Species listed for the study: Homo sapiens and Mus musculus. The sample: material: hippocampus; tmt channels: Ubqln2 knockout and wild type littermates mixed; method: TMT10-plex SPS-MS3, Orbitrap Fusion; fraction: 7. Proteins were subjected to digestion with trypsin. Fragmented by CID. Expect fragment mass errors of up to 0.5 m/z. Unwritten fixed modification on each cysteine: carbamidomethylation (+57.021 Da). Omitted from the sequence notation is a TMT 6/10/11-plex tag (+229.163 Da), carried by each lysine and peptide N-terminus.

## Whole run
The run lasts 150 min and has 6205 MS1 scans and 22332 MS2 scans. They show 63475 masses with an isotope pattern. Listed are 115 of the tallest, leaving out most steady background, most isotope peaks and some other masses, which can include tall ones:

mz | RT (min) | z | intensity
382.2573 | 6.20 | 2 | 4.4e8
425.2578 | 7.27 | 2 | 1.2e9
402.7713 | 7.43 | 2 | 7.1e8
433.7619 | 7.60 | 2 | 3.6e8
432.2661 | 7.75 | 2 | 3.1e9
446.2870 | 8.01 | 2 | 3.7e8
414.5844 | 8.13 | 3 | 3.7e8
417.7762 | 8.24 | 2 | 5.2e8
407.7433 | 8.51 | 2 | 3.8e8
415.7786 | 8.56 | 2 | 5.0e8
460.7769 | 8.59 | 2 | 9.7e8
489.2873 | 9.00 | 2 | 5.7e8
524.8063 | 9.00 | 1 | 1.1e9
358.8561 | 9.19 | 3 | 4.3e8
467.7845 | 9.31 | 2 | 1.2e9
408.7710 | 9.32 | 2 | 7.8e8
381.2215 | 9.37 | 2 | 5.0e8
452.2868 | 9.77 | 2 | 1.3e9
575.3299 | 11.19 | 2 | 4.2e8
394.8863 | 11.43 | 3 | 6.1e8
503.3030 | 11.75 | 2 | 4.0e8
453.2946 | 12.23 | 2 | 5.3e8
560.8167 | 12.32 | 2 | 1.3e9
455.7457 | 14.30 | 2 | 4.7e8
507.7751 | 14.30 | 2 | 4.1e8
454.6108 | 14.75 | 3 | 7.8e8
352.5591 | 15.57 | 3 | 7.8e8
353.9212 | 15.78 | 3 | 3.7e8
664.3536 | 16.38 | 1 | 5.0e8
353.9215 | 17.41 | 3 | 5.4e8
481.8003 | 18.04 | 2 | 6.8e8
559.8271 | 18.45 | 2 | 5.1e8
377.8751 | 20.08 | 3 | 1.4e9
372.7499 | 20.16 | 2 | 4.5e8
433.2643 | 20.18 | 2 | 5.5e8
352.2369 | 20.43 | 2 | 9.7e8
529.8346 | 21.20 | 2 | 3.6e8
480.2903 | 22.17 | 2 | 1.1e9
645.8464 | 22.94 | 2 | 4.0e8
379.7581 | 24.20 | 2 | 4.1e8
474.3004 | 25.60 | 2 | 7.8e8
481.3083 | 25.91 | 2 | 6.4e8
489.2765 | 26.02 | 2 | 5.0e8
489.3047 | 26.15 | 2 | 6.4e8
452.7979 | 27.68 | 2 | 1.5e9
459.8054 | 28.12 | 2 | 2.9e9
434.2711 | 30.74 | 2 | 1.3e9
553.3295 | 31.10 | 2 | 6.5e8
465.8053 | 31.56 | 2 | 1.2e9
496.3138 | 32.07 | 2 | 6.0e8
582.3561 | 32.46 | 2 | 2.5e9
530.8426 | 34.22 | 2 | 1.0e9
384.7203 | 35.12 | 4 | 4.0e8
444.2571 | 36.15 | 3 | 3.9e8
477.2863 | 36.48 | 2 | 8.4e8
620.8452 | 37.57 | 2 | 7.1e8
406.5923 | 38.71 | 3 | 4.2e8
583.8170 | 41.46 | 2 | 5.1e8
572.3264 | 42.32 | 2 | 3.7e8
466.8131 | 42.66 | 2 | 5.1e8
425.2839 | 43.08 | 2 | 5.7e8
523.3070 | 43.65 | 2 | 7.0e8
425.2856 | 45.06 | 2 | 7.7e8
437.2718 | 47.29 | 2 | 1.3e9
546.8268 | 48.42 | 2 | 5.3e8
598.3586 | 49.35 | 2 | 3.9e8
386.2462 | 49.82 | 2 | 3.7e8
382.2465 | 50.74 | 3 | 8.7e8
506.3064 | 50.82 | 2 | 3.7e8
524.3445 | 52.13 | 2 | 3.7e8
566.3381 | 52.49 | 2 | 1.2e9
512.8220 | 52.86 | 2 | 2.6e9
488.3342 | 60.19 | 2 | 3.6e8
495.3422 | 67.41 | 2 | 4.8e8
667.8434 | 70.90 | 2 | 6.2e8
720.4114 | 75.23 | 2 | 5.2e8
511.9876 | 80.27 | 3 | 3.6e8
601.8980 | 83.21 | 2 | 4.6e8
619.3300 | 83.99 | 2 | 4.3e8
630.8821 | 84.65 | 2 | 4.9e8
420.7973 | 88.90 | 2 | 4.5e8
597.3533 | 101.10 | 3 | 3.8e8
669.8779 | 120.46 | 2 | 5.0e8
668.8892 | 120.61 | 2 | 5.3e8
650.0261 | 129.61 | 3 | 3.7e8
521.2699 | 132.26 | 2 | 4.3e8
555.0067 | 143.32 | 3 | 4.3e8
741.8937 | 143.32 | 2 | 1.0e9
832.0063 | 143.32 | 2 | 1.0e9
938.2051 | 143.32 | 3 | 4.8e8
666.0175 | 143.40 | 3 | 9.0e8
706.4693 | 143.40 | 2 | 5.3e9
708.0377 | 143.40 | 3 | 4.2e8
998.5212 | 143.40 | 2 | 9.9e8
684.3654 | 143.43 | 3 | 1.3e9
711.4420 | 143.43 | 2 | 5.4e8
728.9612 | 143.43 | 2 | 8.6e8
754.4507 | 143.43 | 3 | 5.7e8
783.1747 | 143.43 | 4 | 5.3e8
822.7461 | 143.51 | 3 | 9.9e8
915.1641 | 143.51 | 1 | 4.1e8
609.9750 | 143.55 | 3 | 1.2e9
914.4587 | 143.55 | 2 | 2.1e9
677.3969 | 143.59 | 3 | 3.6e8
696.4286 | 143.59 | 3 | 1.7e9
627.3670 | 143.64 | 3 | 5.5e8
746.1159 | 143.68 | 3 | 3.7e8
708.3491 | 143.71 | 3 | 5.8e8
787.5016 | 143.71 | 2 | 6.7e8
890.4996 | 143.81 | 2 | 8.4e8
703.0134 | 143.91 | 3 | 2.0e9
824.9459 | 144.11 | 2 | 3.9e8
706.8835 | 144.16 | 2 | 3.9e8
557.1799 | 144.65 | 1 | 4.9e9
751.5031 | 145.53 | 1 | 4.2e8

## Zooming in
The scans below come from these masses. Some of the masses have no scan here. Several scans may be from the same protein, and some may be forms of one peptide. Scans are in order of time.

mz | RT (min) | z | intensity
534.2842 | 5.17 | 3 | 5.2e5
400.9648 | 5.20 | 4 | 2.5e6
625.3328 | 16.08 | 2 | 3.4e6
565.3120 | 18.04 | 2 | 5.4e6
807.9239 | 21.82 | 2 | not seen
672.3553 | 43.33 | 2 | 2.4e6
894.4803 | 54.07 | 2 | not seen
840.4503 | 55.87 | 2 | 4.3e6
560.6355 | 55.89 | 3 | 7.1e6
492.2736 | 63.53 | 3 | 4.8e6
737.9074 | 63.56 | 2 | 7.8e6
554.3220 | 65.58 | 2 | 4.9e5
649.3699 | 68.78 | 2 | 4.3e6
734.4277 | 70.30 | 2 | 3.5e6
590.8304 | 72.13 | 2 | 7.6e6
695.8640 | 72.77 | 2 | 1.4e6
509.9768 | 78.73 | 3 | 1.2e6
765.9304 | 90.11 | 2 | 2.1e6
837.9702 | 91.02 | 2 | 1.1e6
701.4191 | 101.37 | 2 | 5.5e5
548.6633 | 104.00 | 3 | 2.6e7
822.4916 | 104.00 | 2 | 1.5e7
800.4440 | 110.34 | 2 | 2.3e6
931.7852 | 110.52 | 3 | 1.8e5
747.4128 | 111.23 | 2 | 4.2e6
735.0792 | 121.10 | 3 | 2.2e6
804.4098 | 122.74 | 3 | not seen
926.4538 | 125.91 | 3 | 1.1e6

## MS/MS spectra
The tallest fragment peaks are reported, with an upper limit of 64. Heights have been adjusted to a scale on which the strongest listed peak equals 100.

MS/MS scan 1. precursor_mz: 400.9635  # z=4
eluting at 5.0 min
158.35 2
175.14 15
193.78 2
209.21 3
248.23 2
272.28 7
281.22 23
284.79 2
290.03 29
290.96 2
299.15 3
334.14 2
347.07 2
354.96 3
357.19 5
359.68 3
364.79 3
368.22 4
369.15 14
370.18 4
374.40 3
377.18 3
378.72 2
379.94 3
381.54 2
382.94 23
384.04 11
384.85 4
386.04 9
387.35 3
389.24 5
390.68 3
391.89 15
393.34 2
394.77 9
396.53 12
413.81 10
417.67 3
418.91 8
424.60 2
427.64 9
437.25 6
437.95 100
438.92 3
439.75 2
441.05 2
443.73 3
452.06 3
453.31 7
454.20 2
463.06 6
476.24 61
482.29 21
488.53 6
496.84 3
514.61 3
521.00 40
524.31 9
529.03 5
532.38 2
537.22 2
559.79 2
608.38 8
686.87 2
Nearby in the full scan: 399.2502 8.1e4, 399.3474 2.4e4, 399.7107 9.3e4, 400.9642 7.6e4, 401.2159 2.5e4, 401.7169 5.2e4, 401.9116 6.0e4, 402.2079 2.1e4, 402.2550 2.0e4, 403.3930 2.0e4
Match: RPAAAASADRDDR
Estimated probability: 0.99
Fragment ions:
175.14	y1
281.22	y4++
290.03	y2
386.04	b1
396.53	precursor-H2O++++
418.91	b7-H2O++
427.64	b7++
437.95	b11+++
476.24	b12+++
521.00	b9++
524.31	y10++

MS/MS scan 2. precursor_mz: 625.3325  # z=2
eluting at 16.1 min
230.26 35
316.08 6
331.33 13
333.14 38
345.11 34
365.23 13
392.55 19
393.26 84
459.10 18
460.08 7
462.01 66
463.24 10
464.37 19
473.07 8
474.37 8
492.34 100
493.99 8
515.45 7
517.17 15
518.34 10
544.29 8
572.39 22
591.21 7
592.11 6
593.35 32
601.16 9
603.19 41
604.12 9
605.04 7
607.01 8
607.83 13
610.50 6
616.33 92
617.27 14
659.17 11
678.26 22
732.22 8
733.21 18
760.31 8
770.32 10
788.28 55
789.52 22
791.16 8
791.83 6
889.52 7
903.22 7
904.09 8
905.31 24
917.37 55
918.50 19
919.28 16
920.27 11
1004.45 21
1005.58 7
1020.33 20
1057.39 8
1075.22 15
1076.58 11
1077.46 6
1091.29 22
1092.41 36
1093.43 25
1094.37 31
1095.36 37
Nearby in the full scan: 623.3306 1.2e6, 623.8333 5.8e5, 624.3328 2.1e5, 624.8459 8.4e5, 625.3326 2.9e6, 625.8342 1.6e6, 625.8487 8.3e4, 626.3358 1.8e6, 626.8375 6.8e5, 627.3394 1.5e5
Match: TQLSEESAR
Estimated probability: 0.99
Fragment ions:
316.08	y3-NH3
333.14	y3
459.10	b2
462.01	y4
544.29	a3
572.39	b3
591.21	y5
616.33	precursor-H2O++
678.26	y6
770.32	b5-H2O
788.28	b5
889.52	a6
917.37	b6
918.50	b6 isotope
1004.45	b7
1005.58	b7 isotope
1057.39	b8-H2O

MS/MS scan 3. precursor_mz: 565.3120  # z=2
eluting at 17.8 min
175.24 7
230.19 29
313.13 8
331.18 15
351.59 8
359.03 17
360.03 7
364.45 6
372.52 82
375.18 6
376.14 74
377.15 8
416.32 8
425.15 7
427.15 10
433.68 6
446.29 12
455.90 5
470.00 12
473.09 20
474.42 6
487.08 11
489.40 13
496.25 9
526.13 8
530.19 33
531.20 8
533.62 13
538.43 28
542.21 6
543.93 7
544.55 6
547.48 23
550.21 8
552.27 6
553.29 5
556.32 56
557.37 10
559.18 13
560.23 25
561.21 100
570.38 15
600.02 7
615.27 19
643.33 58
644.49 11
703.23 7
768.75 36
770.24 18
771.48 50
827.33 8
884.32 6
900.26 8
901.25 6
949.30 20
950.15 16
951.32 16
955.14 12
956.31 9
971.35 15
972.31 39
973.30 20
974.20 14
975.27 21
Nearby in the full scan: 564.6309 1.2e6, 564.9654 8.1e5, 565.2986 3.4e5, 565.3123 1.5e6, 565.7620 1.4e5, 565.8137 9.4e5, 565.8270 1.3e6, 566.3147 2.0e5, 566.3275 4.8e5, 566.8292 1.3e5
Match: EGNLPSGAR
Estimated probability: 0.98
Fragment ions:
175.24	y1
331.18	a1
359.03	b1
416.32	b2
487.08	y5
530.19	b3
531.20	b3 isotope
556.32	precursor-H2O++
643.33	b4
644.49	b4 isotope
771.48	y8
827.33	b6
884.32	b7

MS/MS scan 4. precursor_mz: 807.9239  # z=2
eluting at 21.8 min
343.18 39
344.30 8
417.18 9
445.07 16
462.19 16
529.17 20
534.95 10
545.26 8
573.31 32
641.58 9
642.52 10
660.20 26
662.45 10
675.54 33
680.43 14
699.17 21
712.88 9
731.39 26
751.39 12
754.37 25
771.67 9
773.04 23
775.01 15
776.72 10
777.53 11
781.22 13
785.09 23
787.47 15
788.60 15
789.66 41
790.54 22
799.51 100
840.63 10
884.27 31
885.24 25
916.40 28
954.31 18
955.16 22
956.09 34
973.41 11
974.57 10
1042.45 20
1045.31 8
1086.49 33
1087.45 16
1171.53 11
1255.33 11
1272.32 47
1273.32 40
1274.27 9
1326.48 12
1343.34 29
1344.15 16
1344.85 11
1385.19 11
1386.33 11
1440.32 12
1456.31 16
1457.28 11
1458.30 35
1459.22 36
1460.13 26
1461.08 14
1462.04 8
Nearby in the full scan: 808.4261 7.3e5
Match: SQQSAGQGLGEAPR
Estimated probability: 0.99
Fragment ions:
343.18	y3
417.18	a2
445.07	b2
529.17	y5
545.26	a3
573.31	b3
660.20	b4
699.17	y7
731.39	b5
884.27	y9
916.40	b7
973.41	b8
1042.45	y11
1086.49	b9
1087.45	b9 isotope
1272.32	b11
1273.32	b11 isotope
1326.48	b12-NH3

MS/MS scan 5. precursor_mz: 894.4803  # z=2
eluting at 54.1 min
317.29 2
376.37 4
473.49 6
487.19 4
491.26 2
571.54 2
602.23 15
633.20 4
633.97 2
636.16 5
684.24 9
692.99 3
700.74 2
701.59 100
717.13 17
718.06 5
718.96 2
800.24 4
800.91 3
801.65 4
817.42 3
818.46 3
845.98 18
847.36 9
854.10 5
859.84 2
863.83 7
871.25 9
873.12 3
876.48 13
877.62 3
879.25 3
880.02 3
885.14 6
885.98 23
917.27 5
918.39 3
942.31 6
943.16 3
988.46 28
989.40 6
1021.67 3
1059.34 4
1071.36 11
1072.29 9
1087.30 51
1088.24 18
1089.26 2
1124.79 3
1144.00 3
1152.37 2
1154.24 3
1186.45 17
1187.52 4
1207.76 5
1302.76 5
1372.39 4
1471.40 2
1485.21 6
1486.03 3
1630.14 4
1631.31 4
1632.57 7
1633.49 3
Match: SVADDEAAVPNNK
Estimated probability: 0.99
Fragment ions:
487.19	b3
602.23	b4
684.24	y4-NH3
717.13	b5
718.06	b5 isotope
800.24	y5
871.25	y6
885.98	precursor-NH3++
917.27	b7
918.39	b7 isotope
942.31	y7
943.16	y7 isotope
1059.34	a9
1071.36	y8
1072.29	y8 isotope
1087.30	b9
1088.24	b9 isotope
1186.45	y9
1187.52	y9 isotope
1372.39	y11

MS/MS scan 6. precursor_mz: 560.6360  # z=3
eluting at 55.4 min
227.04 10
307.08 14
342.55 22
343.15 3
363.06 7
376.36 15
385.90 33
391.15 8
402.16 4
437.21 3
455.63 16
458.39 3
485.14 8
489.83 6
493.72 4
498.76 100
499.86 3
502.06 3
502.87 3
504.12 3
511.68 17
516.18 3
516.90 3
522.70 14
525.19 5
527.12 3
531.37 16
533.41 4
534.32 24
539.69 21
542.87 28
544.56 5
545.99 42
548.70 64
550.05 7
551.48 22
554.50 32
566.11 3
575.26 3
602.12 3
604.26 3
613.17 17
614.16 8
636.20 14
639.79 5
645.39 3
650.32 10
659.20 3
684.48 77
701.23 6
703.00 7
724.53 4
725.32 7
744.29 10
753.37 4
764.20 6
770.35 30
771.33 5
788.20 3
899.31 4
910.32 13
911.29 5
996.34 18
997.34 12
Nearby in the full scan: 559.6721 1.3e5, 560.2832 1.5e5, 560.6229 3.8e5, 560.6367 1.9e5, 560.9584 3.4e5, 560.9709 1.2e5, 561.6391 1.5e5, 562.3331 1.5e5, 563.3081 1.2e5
Match: SPAQAPEPAAEGLGR
Estimated probability: 0.99
Fragment ions:
385.90	y8++
391.15	b6++
402.16	y4
455.63	b7++
485.14	b3
498.76	y10++
534.32	y11++
539.69	b9++
554.50	precursor-H2O+++
575.26	b10++
602.12	y6
613.17	b4
614.16	b4 isotope
639.79	b11++
684.48	b5
744.29	b14-H2O++
770.35	y8
771.33	y8 isotope
899.31	y9
910.32	b7
911.29	b7 isotope
996.34	y10
997.34	y10 isotope

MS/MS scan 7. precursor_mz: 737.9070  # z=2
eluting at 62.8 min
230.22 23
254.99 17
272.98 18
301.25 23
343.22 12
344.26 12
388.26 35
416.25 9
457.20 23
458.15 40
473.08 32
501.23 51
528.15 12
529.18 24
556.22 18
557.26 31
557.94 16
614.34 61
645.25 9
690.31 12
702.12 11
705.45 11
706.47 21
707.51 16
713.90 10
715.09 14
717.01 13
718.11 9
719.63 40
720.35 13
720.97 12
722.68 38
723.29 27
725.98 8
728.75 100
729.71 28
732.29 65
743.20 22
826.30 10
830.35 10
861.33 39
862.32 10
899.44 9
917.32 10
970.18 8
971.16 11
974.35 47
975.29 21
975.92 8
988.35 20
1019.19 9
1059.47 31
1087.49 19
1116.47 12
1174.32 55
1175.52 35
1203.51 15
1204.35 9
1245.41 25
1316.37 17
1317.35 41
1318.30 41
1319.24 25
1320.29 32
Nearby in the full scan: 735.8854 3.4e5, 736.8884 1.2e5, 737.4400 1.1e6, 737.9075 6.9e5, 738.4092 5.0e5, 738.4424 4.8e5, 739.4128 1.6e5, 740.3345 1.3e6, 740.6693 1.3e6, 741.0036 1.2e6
Match: ASLLESSAAGSPR
Estimated probability: 0.99
Fragment ions:
301.25	b1
388.26	b2
416.25	y4
501.23	b3
614.34	b4
645.25	y7
728.75	precursor-H2O++
732.29	y8
830.35	b6
861.33	y9
862.32	y9 isotope
899.44	b7-H2O
917.32	b7
974.35	y10
975.29	y10 isotope
988.35	b8
1059.47	b9
1087.49	y11
1116.47	b10
1203.51	b11
1204.35	b11 isotope

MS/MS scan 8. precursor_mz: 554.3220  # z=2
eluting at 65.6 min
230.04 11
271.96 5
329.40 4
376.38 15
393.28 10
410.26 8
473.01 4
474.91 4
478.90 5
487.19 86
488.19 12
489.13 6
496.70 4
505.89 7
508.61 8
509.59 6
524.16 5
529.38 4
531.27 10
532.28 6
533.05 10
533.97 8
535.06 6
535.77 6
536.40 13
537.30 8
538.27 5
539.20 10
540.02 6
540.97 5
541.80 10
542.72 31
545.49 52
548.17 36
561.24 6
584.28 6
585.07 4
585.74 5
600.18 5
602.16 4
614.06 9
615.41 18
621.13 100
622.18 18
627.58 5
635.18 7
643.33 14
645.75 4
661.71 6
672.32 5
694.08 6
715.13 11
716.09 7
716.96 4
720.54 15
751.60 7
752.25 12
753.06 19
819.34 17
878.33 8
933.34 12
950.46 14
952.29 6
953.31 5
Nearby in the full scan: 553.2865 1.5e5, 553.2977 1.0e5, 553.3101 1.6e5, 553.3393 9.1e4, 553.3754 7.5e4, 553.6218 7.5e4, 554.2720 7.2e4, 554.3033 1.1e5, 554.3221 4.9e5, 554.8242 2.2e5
Match: YLDVVNR
Estimated probability: 0.98
Fragment ions:
271.96	y2-NH3
393.28	b1
487.19	y4
545.49	precursor-H2O++
584.28	y5-H2O
602.16	y5
621.13	b3
622.18	b3 isotope
715.13	y6
716.09	y6 isotope
819.34	b5
933.34	b6

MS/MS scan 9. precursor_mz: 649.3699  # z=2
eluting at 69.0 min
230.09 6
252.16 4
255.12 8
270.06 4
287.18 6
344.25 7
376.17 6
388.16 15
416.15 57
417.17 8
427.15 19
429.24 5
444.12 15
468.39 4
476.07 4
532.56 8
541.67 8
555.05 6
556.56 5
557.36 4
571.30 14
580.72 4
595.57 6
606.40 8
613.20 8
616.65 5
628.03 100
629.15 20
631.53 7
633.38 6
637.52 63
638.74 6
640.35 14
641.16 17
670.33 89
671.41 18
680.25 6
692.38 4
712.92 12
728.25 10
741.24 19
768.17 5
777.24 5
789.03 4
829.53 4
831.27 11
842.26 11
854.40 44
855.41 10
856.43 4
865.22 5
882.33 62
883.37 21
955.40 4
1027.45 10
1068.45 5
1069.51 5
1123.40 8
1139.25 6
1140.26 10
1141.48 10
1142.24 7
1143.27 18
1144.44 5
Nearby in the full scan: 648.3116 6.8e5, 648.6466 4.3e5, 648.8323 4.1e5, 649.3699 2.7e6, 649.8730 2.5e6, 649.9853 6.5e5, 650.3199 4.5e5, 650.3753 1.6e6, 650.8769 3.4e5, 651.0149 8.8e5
Match: GEPDIIPATR
Estimated probability: 0.99
Fragment ions:
287.18	b1
388.16	a2
416.15	b2
417.17	b2 isotope
427.15	y4-NH3
444.12	y4
628.03	b4
629.15	b4 isotope
640.35	precursor-H2O++
670.33	y6
671.41	y6 isotope
741.24	b5
854.40	b6
855.41	b6 isotope
882.33	y8
883.37	y8 isotope
1123.40	b9

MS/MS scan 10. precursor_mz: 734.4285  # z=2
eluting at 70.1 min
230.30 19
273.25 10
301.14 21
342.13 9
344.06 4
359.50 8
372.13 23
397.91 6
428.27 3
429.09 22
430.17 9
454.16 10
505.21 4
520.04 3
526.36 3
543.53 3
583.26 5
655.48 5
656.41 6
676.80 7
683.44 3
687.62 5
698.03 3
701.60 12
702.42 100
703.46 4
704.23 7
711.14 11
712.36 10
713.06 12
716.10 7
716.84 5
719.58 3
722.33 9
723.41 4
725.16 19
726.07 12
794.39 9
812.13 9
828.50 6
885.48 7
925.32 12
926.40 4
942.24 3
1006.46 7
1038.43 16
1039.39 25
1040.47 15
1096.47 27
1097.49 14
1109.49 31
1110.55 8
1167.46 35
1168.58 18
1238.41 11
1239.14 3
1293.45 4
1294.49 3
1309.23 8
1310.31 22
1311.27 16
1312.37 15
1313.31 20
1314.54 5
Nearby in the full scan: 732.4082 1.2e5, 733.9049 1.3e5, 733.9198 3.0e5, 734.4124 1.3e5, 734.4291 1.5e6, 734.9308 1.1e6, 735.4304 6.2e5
Match: AAGPGGATLLAPSR
Estimated probability: 0.99
Fragment ions:
301.14	b1
344.06	a2
372.13	b2
429.09	b3
520.04	y11++
583.26	b5
656.41	y6
711.14	b7
725.16	precursor-H2O++
885.48	y9
925.32	b9
926.40	b9 isotope
942.24	y10
1038.43	b10
1039.39	y11
1040.47	y11 isotope
1096.47	y12
1097.49	y12 isotope
1109.49	b11
1110.55	b11 isotope
1167.46	y13
1168.58	y13 isotope
1293.45	b13
1294.49	b13 isotope

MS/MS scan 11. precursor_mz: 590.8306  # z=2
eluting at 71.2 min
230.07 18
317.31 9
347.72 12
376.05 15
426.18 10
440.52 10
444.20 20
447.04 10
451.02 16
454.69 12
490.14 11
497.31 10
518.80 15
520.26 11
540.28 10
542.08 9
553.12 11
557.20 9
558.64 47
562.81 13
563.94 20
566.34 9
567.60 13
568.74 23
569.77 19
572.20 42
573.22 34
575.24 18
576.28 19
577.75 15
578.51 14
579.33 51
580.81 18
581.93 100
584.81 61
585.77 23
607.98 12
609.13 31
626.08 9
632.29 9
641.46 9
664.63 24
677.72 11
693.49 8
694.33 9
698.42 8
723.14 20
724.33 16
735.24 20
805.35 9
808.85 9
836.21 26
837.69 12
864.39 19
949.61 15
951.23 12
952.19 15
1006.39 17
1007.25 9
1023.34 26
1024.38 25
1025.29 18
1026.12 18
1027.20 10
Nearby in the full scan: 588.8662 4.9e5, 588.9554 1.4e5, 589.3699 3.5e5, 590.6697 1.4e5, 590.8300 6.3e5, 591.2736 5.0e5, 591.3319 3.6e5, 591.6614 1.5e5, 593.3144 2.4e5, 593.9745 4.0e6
Match: SYENLLGR
Estimated probability: 0.95
Fragment ions:
572.20	y5
581.93	precursor-H2O++
609.13	b3
723.14	b4
836.21	b5
864.39	y7
1006.39	b7
1007.25	b7 isotope

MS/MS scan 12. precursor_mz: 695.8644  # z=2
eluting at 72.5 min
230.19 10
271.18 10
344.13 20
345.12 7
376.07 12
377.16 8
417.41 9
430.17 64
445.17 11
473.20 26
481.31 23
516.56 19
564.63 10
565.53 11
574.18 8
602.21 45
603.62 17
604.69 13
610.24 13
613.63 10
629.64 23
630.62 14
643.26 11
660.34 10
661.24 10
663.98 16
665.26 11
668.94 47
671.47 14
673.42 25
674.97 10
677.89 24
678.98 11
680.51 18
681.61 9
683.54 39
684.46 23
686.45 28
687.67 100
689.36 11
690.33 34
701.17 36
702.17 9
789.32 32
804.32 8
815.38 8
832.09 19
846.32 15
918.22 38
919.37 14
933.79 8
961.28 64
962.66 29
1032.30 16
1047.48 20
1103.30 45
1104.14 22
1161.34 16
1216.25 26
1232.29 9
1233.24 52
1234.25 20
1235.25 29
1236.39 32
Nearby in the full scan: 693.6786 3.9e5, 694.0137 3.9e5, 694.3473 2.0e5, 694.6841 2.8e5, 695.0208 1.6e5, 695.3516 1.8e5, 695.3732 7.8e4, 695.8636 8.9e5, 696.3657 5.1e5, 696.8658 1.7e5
Match: NEEVMEAALR
Estimated probability: 0.99
Fragment ions:
344.13	b1
430.17	y4
445.17	a2
473.20	b2
574.18	a3
602.21	b3
687.67	precursor-NH3++
690.33	y6
701.17	b4
702.17	b4 isotope
789.32	y7
804.32	a5
832.09	b5
918.22	y8
919.37	y8 isotope
961.28	b6
1032.30	b7
1047.48	y9
1103.30	b8
1104.14	b8 isotope

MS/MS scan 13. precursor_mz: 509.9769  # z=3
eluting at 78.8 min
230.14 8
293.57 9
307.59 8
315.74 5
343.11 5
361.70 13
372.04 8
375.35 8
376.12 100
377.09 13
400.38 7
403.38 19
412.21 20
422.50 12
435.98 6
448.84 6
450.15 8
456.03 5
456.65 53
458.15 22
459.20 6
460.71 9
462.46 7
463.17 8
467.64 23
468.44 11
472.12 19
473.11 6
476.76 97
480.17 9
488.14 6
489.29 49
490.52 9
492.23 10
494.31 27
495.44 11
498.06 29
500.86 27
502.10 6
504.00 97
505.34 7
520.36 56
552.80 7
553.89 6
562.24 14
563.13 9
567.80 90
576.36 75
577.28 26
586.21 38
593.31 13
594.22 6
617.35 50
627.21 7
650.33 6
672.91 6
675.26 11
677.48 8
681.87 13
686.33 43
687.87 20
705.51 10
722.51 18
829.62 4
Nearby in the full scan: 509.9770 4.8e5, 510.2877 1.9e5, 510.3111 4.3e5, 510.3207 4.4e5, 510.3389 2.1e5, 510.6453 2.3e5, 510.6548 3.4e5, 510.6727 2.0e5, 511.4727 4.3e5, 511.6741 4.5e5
Match: HILETESLK
Estimated probability: 0.99
Fragment ions:
361.70	b4++
376.12	y1
377.09	y1 isotope
412.21	b5++
476.76	b6++
480.17	b2
489.29	y2
504.00	precursor-H2O+++
520.36	b7++
567.80	b8-H2O++
576.36	y3
577.28	y3 isotope
593.31	b3
594.22	b3 isotope
705.51	y4
722.51	b4

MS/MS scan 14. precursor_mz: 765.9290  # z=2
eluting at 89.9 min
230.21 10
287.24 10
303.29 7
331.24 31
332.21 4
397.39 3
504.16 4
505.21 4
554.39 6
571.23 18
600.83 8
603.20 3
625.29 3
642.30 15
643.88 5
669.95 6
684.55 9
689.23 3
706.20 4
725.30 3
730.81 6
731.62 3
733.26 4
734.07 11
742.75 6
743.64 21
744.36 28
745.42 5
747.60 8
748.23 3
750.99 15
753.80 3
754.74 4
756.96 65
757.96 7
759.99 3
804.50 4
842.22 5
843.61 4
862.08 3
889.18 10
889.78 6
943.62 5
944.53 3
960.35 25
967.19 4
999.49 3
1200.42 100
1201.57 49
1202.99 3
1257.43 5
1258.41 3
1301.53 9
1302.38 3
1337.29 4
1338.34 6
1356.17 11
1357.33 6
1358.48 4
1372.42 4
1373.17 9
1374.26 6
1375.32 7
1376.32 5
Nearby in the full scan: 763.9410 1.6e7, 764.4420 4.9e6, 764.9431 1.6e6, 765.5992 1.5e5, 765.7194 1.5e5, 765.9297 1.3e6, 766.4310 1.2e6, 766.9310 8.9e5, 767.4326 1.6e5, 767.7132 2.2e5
Match: TPCTSIAPSLVR
Estimated probability: 0.98
Fragment ions:
303.29	a1
331.24	b1
571.23	y5
600.83	y11++
625.29	y6-NH3
642.30	y6
689.23	b4
748.23	a5
756.96	precursor-H2O++
889.18	b6
943.62	y9
944.53	y9 isotope
960.35	b7
1200.42	y11
1201.57	y11 isotope
1257.43	b10
1258.41	b10 isotope

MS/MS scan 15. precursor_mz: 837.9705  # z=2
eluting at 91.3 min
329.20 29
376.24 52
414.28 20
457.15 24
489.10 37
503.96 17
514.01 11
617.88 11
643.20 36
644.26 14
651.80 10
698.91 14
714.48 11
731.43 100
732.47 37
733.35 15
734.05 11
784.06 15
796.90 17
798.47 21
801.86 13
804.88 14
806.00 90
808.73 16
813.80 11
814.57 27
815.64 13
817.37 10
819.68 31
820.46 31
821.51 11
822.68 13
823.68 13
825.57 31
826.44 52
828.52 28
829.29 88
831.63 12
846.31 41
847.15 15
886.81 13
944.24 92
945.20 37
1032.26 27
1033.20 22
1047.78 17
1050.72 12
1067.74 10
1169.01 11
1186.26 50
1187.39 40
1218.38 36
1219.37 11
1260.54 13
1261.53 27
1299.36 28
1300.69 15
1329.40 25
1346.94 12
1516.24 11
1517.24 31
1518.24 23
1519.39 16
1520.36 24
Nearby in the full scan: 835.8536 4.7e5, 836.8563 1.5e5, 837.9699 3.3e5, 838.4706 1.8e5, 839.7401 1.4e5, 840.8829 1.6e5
Match: VQGEADDLEIK
Estimated probability: 0.99
Fragment ions:
329.20	b1
376.24	y1
457.15	b2
489.10	y2
514.01	b3
643.20	b4
644.26	b4 isotope
731.43	y4
732.47	y4 isotope
846.31	y5
847.15	y5 isotope
944.24	b7
945.20	b7 isotope
1032.26	y7
1033.20	y7 isotope
1186.26	b9
1187.39	b9 isotope
1218.38	y9
1219.37	y9 isotope
1299.36	b10
1329.40	y10-NH3

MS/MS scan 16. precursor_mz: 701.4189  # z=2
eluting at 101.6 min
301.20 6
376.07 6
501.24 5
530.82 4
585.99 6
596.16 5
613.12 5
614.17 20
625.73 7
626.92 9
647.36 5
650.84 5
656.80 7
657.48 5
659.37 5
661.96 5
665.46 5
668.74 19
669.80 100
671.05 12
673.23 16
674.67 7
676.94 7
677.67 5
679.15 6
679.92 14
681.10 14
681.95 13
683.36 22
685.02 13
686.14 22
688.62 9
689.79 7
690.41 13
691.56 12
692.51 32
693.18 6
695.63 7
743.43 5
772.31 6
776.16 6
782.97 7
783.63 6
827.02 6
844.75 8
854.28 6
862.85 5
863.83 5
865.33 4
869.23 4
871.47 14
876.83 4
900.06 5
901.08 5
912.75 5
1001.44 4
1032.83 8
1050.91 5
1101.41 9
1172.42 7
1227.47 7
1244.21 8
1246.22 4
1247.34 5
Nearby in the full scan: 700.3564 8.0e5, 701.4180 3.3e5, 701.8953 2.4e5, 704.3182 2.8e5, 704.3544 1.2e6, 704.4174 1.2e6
Match: ATEQLQTILR
Estimated probability: 0.90
Fragment ions:
301.20	b1
659.37	b4
692.51	precursor-H2O++
743.43	y6
772.31	b5
871.47	y7
1001.44	b7
1101.41	y9

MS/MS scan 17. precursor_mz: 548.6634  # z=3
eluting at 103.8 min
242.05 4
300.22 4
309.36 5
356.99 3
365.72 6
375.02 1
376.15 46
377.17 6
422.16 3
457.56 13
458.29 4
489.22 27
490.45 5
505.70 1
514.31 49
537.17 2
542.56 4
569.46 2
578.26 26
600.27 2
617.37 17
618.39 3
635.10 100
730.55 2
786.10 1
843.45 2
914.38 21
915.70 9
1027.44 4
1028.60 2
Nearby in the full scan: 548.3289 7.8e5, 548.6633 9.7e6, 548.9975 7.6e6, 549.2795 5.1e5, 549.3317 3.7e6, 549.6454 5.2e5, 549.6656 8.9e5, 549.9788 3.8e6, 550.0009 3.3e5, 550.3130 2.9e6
Match: VVDNEGALQLK
Estimated probability: 0.99
Fragment ions:
309.36	y3++
365.72	y4++
376.15	y1
377.17	y1 isotope
422.16	b6++
457.56	b7++
489.22	y2
514.31	b8++
578.26	b9++
617.37	y3
618.39	y3 isotope
635.10	b10++
730.55	y4
843.45	b6
914.38	b7
1027.44	b8
1028.60	b8 isotope

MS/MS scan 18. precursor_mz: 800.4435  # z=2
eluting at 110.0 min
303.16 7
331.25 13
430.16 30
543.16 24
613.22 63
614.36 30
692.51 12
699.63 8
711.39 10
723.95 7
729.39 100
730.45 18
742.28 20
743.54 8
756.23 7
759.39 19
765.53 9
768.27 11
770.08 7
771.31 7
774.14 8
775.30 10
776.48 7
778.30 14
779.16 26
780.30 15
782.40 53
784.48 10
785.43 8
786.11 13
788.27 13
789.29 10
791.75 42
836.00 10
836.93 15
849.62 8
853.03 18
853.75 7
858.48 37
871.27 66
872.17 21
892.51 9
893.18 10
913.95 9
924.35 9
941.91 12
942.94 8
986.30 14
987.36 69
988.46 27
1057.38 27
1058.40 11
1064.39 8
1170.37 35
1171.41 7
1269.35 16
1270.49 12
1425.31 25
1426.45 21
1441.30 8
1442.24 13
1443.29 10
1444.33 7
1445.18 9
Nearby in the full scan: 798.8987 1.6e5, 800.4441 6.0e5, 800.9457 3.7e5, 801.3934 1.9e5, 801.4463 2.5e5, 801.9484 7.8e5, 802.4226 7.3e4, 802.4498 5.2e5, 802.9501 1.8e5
Match: TVLADEEPLLDR
Estimated probability: 0.99
Fragment ions:
303.16	a1
331.25	b1
430.16	b2
543.16	b3
613.22	y5
711.39	b5-H2O
729.39	b5
730.45	b5 isotope
742.28	y6
791.75	precursor-H2O++
858.48	b6
871.27	y7
872.17	y7 isotope
986.30	y8
987.36	b7
988.46	b7 isotope
1057.38	y9
1058.40	y9 isotope
1170.37	y10
1171.41	y10 isotope
1269.35	y11
1270.49	y11 isotope

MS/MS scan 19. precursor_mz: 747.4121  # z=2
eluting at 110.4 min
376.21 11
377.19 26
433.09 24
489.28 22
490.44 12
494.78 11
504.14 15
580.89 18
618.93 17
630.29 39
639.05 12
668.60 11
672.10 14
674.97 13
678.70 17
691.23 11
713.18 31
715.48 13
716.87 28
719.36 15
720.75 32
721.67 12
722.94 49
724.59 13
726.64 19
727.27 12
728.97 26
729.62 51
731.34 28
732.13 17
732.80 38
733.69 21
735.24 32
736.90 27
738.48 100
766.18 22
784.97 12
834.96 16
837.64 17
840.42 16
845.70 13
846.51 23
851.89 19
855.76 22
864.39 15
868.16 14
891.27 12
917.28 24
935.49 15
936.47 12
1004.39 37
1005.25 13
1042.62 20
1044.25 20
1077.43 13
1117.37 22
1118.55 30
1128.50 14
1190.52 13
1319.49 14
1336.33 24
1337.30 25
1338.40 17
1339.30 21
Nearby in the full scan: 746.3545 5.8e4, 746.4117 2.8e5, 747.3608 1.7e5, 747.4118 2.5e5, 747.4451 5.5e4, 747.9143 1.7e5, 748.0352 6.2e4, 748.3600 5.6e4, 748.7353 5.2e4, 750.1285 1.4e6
Match: FLSASEAAALER
Estimated probability: 0.99
Fragment ions:
377.19	b1
630.29	y6
735.24	b5
738.48	precursor-H2O++
846.51	y8 or b6-H2O
864.39	b6
917.28	y9
935.49	b7
1004.39	y10
1005.25	y10 isotope
1077.43	b9
1117.37	y11
1190.52	b10
1319.49	b11

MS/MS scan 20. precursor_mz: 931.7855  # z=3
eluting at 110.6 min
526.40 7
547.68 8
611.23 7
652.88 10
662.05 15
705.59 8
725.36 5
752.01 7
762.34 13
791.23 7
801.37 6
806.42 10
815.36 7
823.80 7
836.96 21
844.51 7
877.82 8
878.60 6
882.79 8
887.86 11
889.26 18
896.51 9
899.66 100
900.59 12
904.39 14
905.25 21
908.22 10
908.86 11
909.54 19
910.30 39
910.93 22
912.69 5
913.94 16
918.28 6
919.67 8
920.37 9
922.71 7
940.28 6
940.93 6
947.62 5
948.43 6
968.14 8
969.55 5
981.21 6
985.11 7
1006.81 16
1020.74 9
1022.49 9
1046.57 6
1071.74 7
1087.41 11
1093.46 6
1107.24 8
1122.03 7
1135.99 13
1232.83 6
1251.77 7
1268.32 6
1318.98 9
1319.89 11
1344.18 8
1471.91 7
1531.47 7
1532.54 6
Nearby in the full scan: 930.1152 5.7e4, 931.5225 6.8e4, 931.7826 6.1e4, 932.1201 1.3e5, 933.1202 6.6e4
Match: KDEM(ox)DDDAMFTTLGEEDK
Estimated probability: 0.90
Competing matches: KDEMDDDAM(ox)FTTLGEEDK (prob. 0.05)
Localization is not certain.
Fragment ions under the best match:
547.68	b5++
806.42	y5
836.96	b10++
887.86	b11++
899.66	y14-H2O++
908.86	y14++
919.67	y6
1020.74	y7
1046.57	y16++
1087.41	b15++
1093.46	b5

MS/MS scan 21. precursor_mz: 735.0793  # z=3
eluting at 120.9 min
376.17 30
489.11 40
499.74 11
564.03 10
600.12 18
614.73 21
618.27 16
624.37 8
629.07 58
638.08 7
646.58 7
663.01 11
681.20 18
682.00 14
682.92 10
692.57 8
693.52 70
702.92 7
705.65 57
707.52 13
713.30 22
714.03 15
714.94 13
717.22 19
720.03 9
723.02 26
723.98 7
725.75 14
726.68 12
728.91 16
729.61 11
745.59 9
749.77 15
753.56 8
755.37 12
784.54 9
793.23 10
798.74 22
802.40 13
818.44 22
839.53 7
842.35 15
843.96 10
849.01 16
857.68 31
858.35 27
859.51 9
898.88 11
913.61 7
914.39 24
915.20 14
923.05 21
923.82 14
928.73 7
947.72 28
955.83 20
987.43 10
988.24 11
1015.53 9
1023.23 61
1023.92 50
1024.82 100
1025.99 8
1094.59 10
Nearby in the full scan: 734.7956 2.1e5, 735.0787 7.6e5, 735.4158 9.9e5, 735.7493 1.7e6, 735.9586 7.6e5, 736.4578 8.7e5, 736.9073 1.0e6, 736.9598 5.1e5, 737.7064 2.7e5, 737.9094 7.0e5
Match: EQLLEREEEISELK
Estimated probability: 0.99
Fragment ions:
376.17	y1
489.11	y2
499.74	b6++
600.12	b3
618.27	y3
629.07	b8++
681.20	y9++
693.52	b9++
705.65	y4
713.30	b4
749.77	b10++
793.23	b11++ or y11-H2O++
802.40	y11++
818.44	y5
842.35	b5
849.01	b12-H2O++
857.68	b12++
923.05	y13++

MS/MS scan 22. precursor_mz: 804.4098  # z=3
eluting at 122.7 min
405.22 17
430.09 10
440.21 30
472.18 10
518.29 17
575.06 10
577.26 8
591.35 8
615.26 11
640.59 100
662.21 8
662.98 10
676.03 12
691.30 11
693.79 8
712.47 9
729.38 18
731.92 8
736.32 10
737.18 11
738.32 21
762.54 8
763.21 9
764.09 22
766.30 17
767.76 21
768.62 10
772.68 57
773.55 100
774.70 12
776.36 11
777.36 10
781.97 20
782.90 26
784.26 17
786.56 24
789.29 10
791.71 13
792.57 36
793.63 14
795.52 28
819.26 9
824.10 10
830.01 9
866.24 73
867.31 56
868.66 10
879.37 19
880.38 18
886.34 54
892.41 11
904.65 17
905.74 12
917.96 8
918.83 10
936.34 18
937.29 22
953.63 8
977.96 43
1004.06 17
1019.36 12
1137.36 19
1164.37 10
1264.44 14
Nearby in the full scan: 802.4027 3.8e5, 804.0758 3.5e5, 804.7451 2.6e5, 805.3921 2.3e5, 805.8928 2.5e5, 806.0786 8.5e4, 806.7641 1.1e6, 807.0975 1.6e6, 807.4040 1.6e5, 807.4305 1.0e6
Match: EAPIPEPPSVEVGGCSGLTER selected as M+1
Estimated probability: 0.99
Fragment ions:
405.22	y3
430.09	b2
518.29	y4 or y10++
640.59	b4
662.21	y6
676.03	y13++
766.30	b13++
772.68	y15++
866.24	b15-H2O++ or b6
879.37	y8
886.34	y17++
936.34	y9
1164.37	y11

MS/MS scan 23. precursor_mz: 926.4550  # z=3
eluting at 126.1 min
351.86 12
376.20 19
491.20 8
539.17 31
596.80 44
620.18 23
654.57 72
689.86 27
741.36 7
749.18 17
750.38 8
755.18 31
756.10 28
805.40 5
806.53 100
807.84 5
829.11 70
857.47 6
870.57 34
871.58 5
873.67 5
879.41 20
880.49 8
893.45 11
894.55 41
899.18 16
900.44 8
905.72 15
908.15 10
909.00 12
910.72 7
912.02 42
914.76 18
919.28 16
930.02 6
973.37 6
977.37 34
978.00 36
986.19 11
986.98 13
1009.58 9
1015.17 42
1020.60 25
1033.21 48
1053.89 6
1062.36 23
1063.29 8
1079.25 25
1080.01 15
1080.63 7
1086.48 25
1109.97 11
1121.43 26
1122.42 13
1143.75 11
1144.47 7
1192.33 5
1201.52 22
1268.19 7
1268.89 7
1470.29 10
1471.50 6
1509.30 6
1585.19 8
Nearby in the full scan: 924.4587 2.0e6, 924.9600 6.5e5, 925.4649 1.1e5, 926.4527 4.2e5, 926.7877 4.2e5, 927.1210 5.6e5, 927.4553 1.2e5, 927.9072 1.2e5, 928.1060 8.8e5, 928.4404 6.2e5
Compared with scan 20, this peptide measures about 15.99 Da lighter. The peaks in common include that scan's y5, y6 and y7. Moved by the same mass, divided by the ion's charge: that scan's b10++ to 829.11, b11++ to 879.41, b15++ to 1079.25.
Match: KDEMDDDAMFTTLGEEDK
Estimated probability: 0.99
Fragment ions:
351.86	b2++
376.20	y1
491.20	y2
539.17	b5++
596.80	b6++
620.18	y3
654.57	b7++
689.86	b8++
749.18	y4
755.18	b9++
806.53	y5
829.11	b10++
870.57	b11-H2O++
879.41	b11++
908.15	y14++
919.28	y6
930.02	b12++
977.37	b13-H2O++
1015.17	b14++
1020.60	y7
1079.25	b15++
1121.43	y8
1122.42	y8 isotope
1144.47	b16++
1201.52	b17++

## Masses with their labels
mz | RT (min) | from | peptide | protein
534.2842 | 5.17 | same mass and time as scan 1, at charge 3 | RPAAAASADRDDR | Bcr
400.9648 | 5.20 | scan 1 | RPAAAASADRDDR | Bcr
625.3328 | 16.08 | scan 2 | TQLSEESAR | Heatr5b
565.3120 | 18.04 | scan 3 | EGNLPSGAR | Dgkq
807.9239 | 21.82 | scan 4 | SQQSAGQGLGEAPR | Bcr
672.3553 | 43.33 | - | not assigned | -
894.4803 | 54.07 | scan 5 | SVADDEAAVPNNK | Ldhb
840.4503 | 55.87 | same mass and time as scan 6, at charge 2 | SPAQAPEPAAEGLGR | Ajm1
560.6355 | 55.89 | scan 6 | SPAQAPEPAAEGLGR | Ajm1
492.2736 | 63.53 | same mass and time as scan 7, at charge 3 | ASLLESSAAGSPR | Akap5
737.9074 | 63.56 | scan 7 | ASLLESSAAGSPR | Akap5
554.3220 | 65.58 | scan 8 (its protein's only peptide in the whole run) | YLDVVNR | Cachd1 (rests on one peptide)
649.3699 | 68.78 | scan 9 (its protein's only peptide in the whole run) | GEPDIIPATR | Katnb1 (rests on one peptide)
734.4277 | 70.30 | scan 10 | AAGPGGATLLAPSR | Ajm1
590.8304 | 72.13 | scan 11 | SYENLLGR | Ajm1
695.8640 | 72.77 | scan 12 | NEEVMEAALR | Dgkq
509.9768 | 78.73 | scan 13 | HILETESLK | Akap9
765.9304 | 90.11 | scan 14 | TPCTSIAPSLVR | Dgkq
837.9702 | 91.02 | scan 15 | VQGEADDLEIK | Akap5
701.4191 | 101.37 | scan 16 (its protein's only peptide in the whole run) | ATEQLQTILR | Ipo4 (rests on one peptide)
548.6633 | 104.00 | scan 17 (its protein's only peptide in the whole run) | VVDNEGALQLK | Wdr13 (rests on one peptide)
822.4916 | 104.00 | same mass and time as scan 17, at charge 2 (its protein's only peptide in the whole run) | VVDNEGALQLK | Wdr13 (rests on one peptide)
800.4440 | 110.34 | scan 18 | TVLADEEPLLDR | Dgkq
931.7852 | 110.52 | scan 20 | KDEM(ox)DDDAMFTTLGEEDK (site uncertain) | Heatr5b
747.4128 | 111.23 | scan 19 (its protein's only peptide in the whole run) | FLSASEAAALER | Yjefn3 (rests on one peptide)
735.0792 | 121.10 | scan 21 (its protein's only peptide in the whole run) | EQLLEREEEISELK | PPFIA4 (rests on one peptide)
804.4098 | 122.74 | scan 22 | EAPIPEPPSVEVGGCSGLTER selected as M+1 | Akap9
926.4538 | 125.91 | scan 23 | KDEMDDDAMFTTLGEEDK | Heatr5b

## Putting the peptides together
- Scans 1 and 4: 2 peptides of Breakpoint cluster region protein (Bcr, Q6PAJ1). These scans cover residues 133-145 and 216-229 of its 1270 residues.
- Scans 2, 20 and 23: 2 peptides of HEAT repeat-containing protein 5B (Heatr5b, Q8C547). These scans cover residues 1219-1236 and 1745-1753 of its 2070 residues.
- Scans 3, 12, 14 and 18: 4 peptides of Diacylglycerol kinase theta (Dgkq, Q6P5E8). These scans cover residues 100-111, 182-190, 321-330 and 451-462 of its 934 residues.
- Scans 6, 10 and 11: 3 peptides of Apical junction component 1 homolog (Ajm1, A2AJA9). These scans cover residues 468-475, 593-607 and 617-630 of its 974 residues.
- Scans 7 and 15: 2 peptides of A-kinase anchor protein 5 (Akap5, D3YVF0). These scans cover residues 147-157 and 241-253 of its 745 residues.
- Scans 13 and 22: 2 peptides of A-kinase anchor protein 9 (Akap9, Q70FJ1). These scans cover residues 2667-2687 and 2750-2758 of its 3797 residues.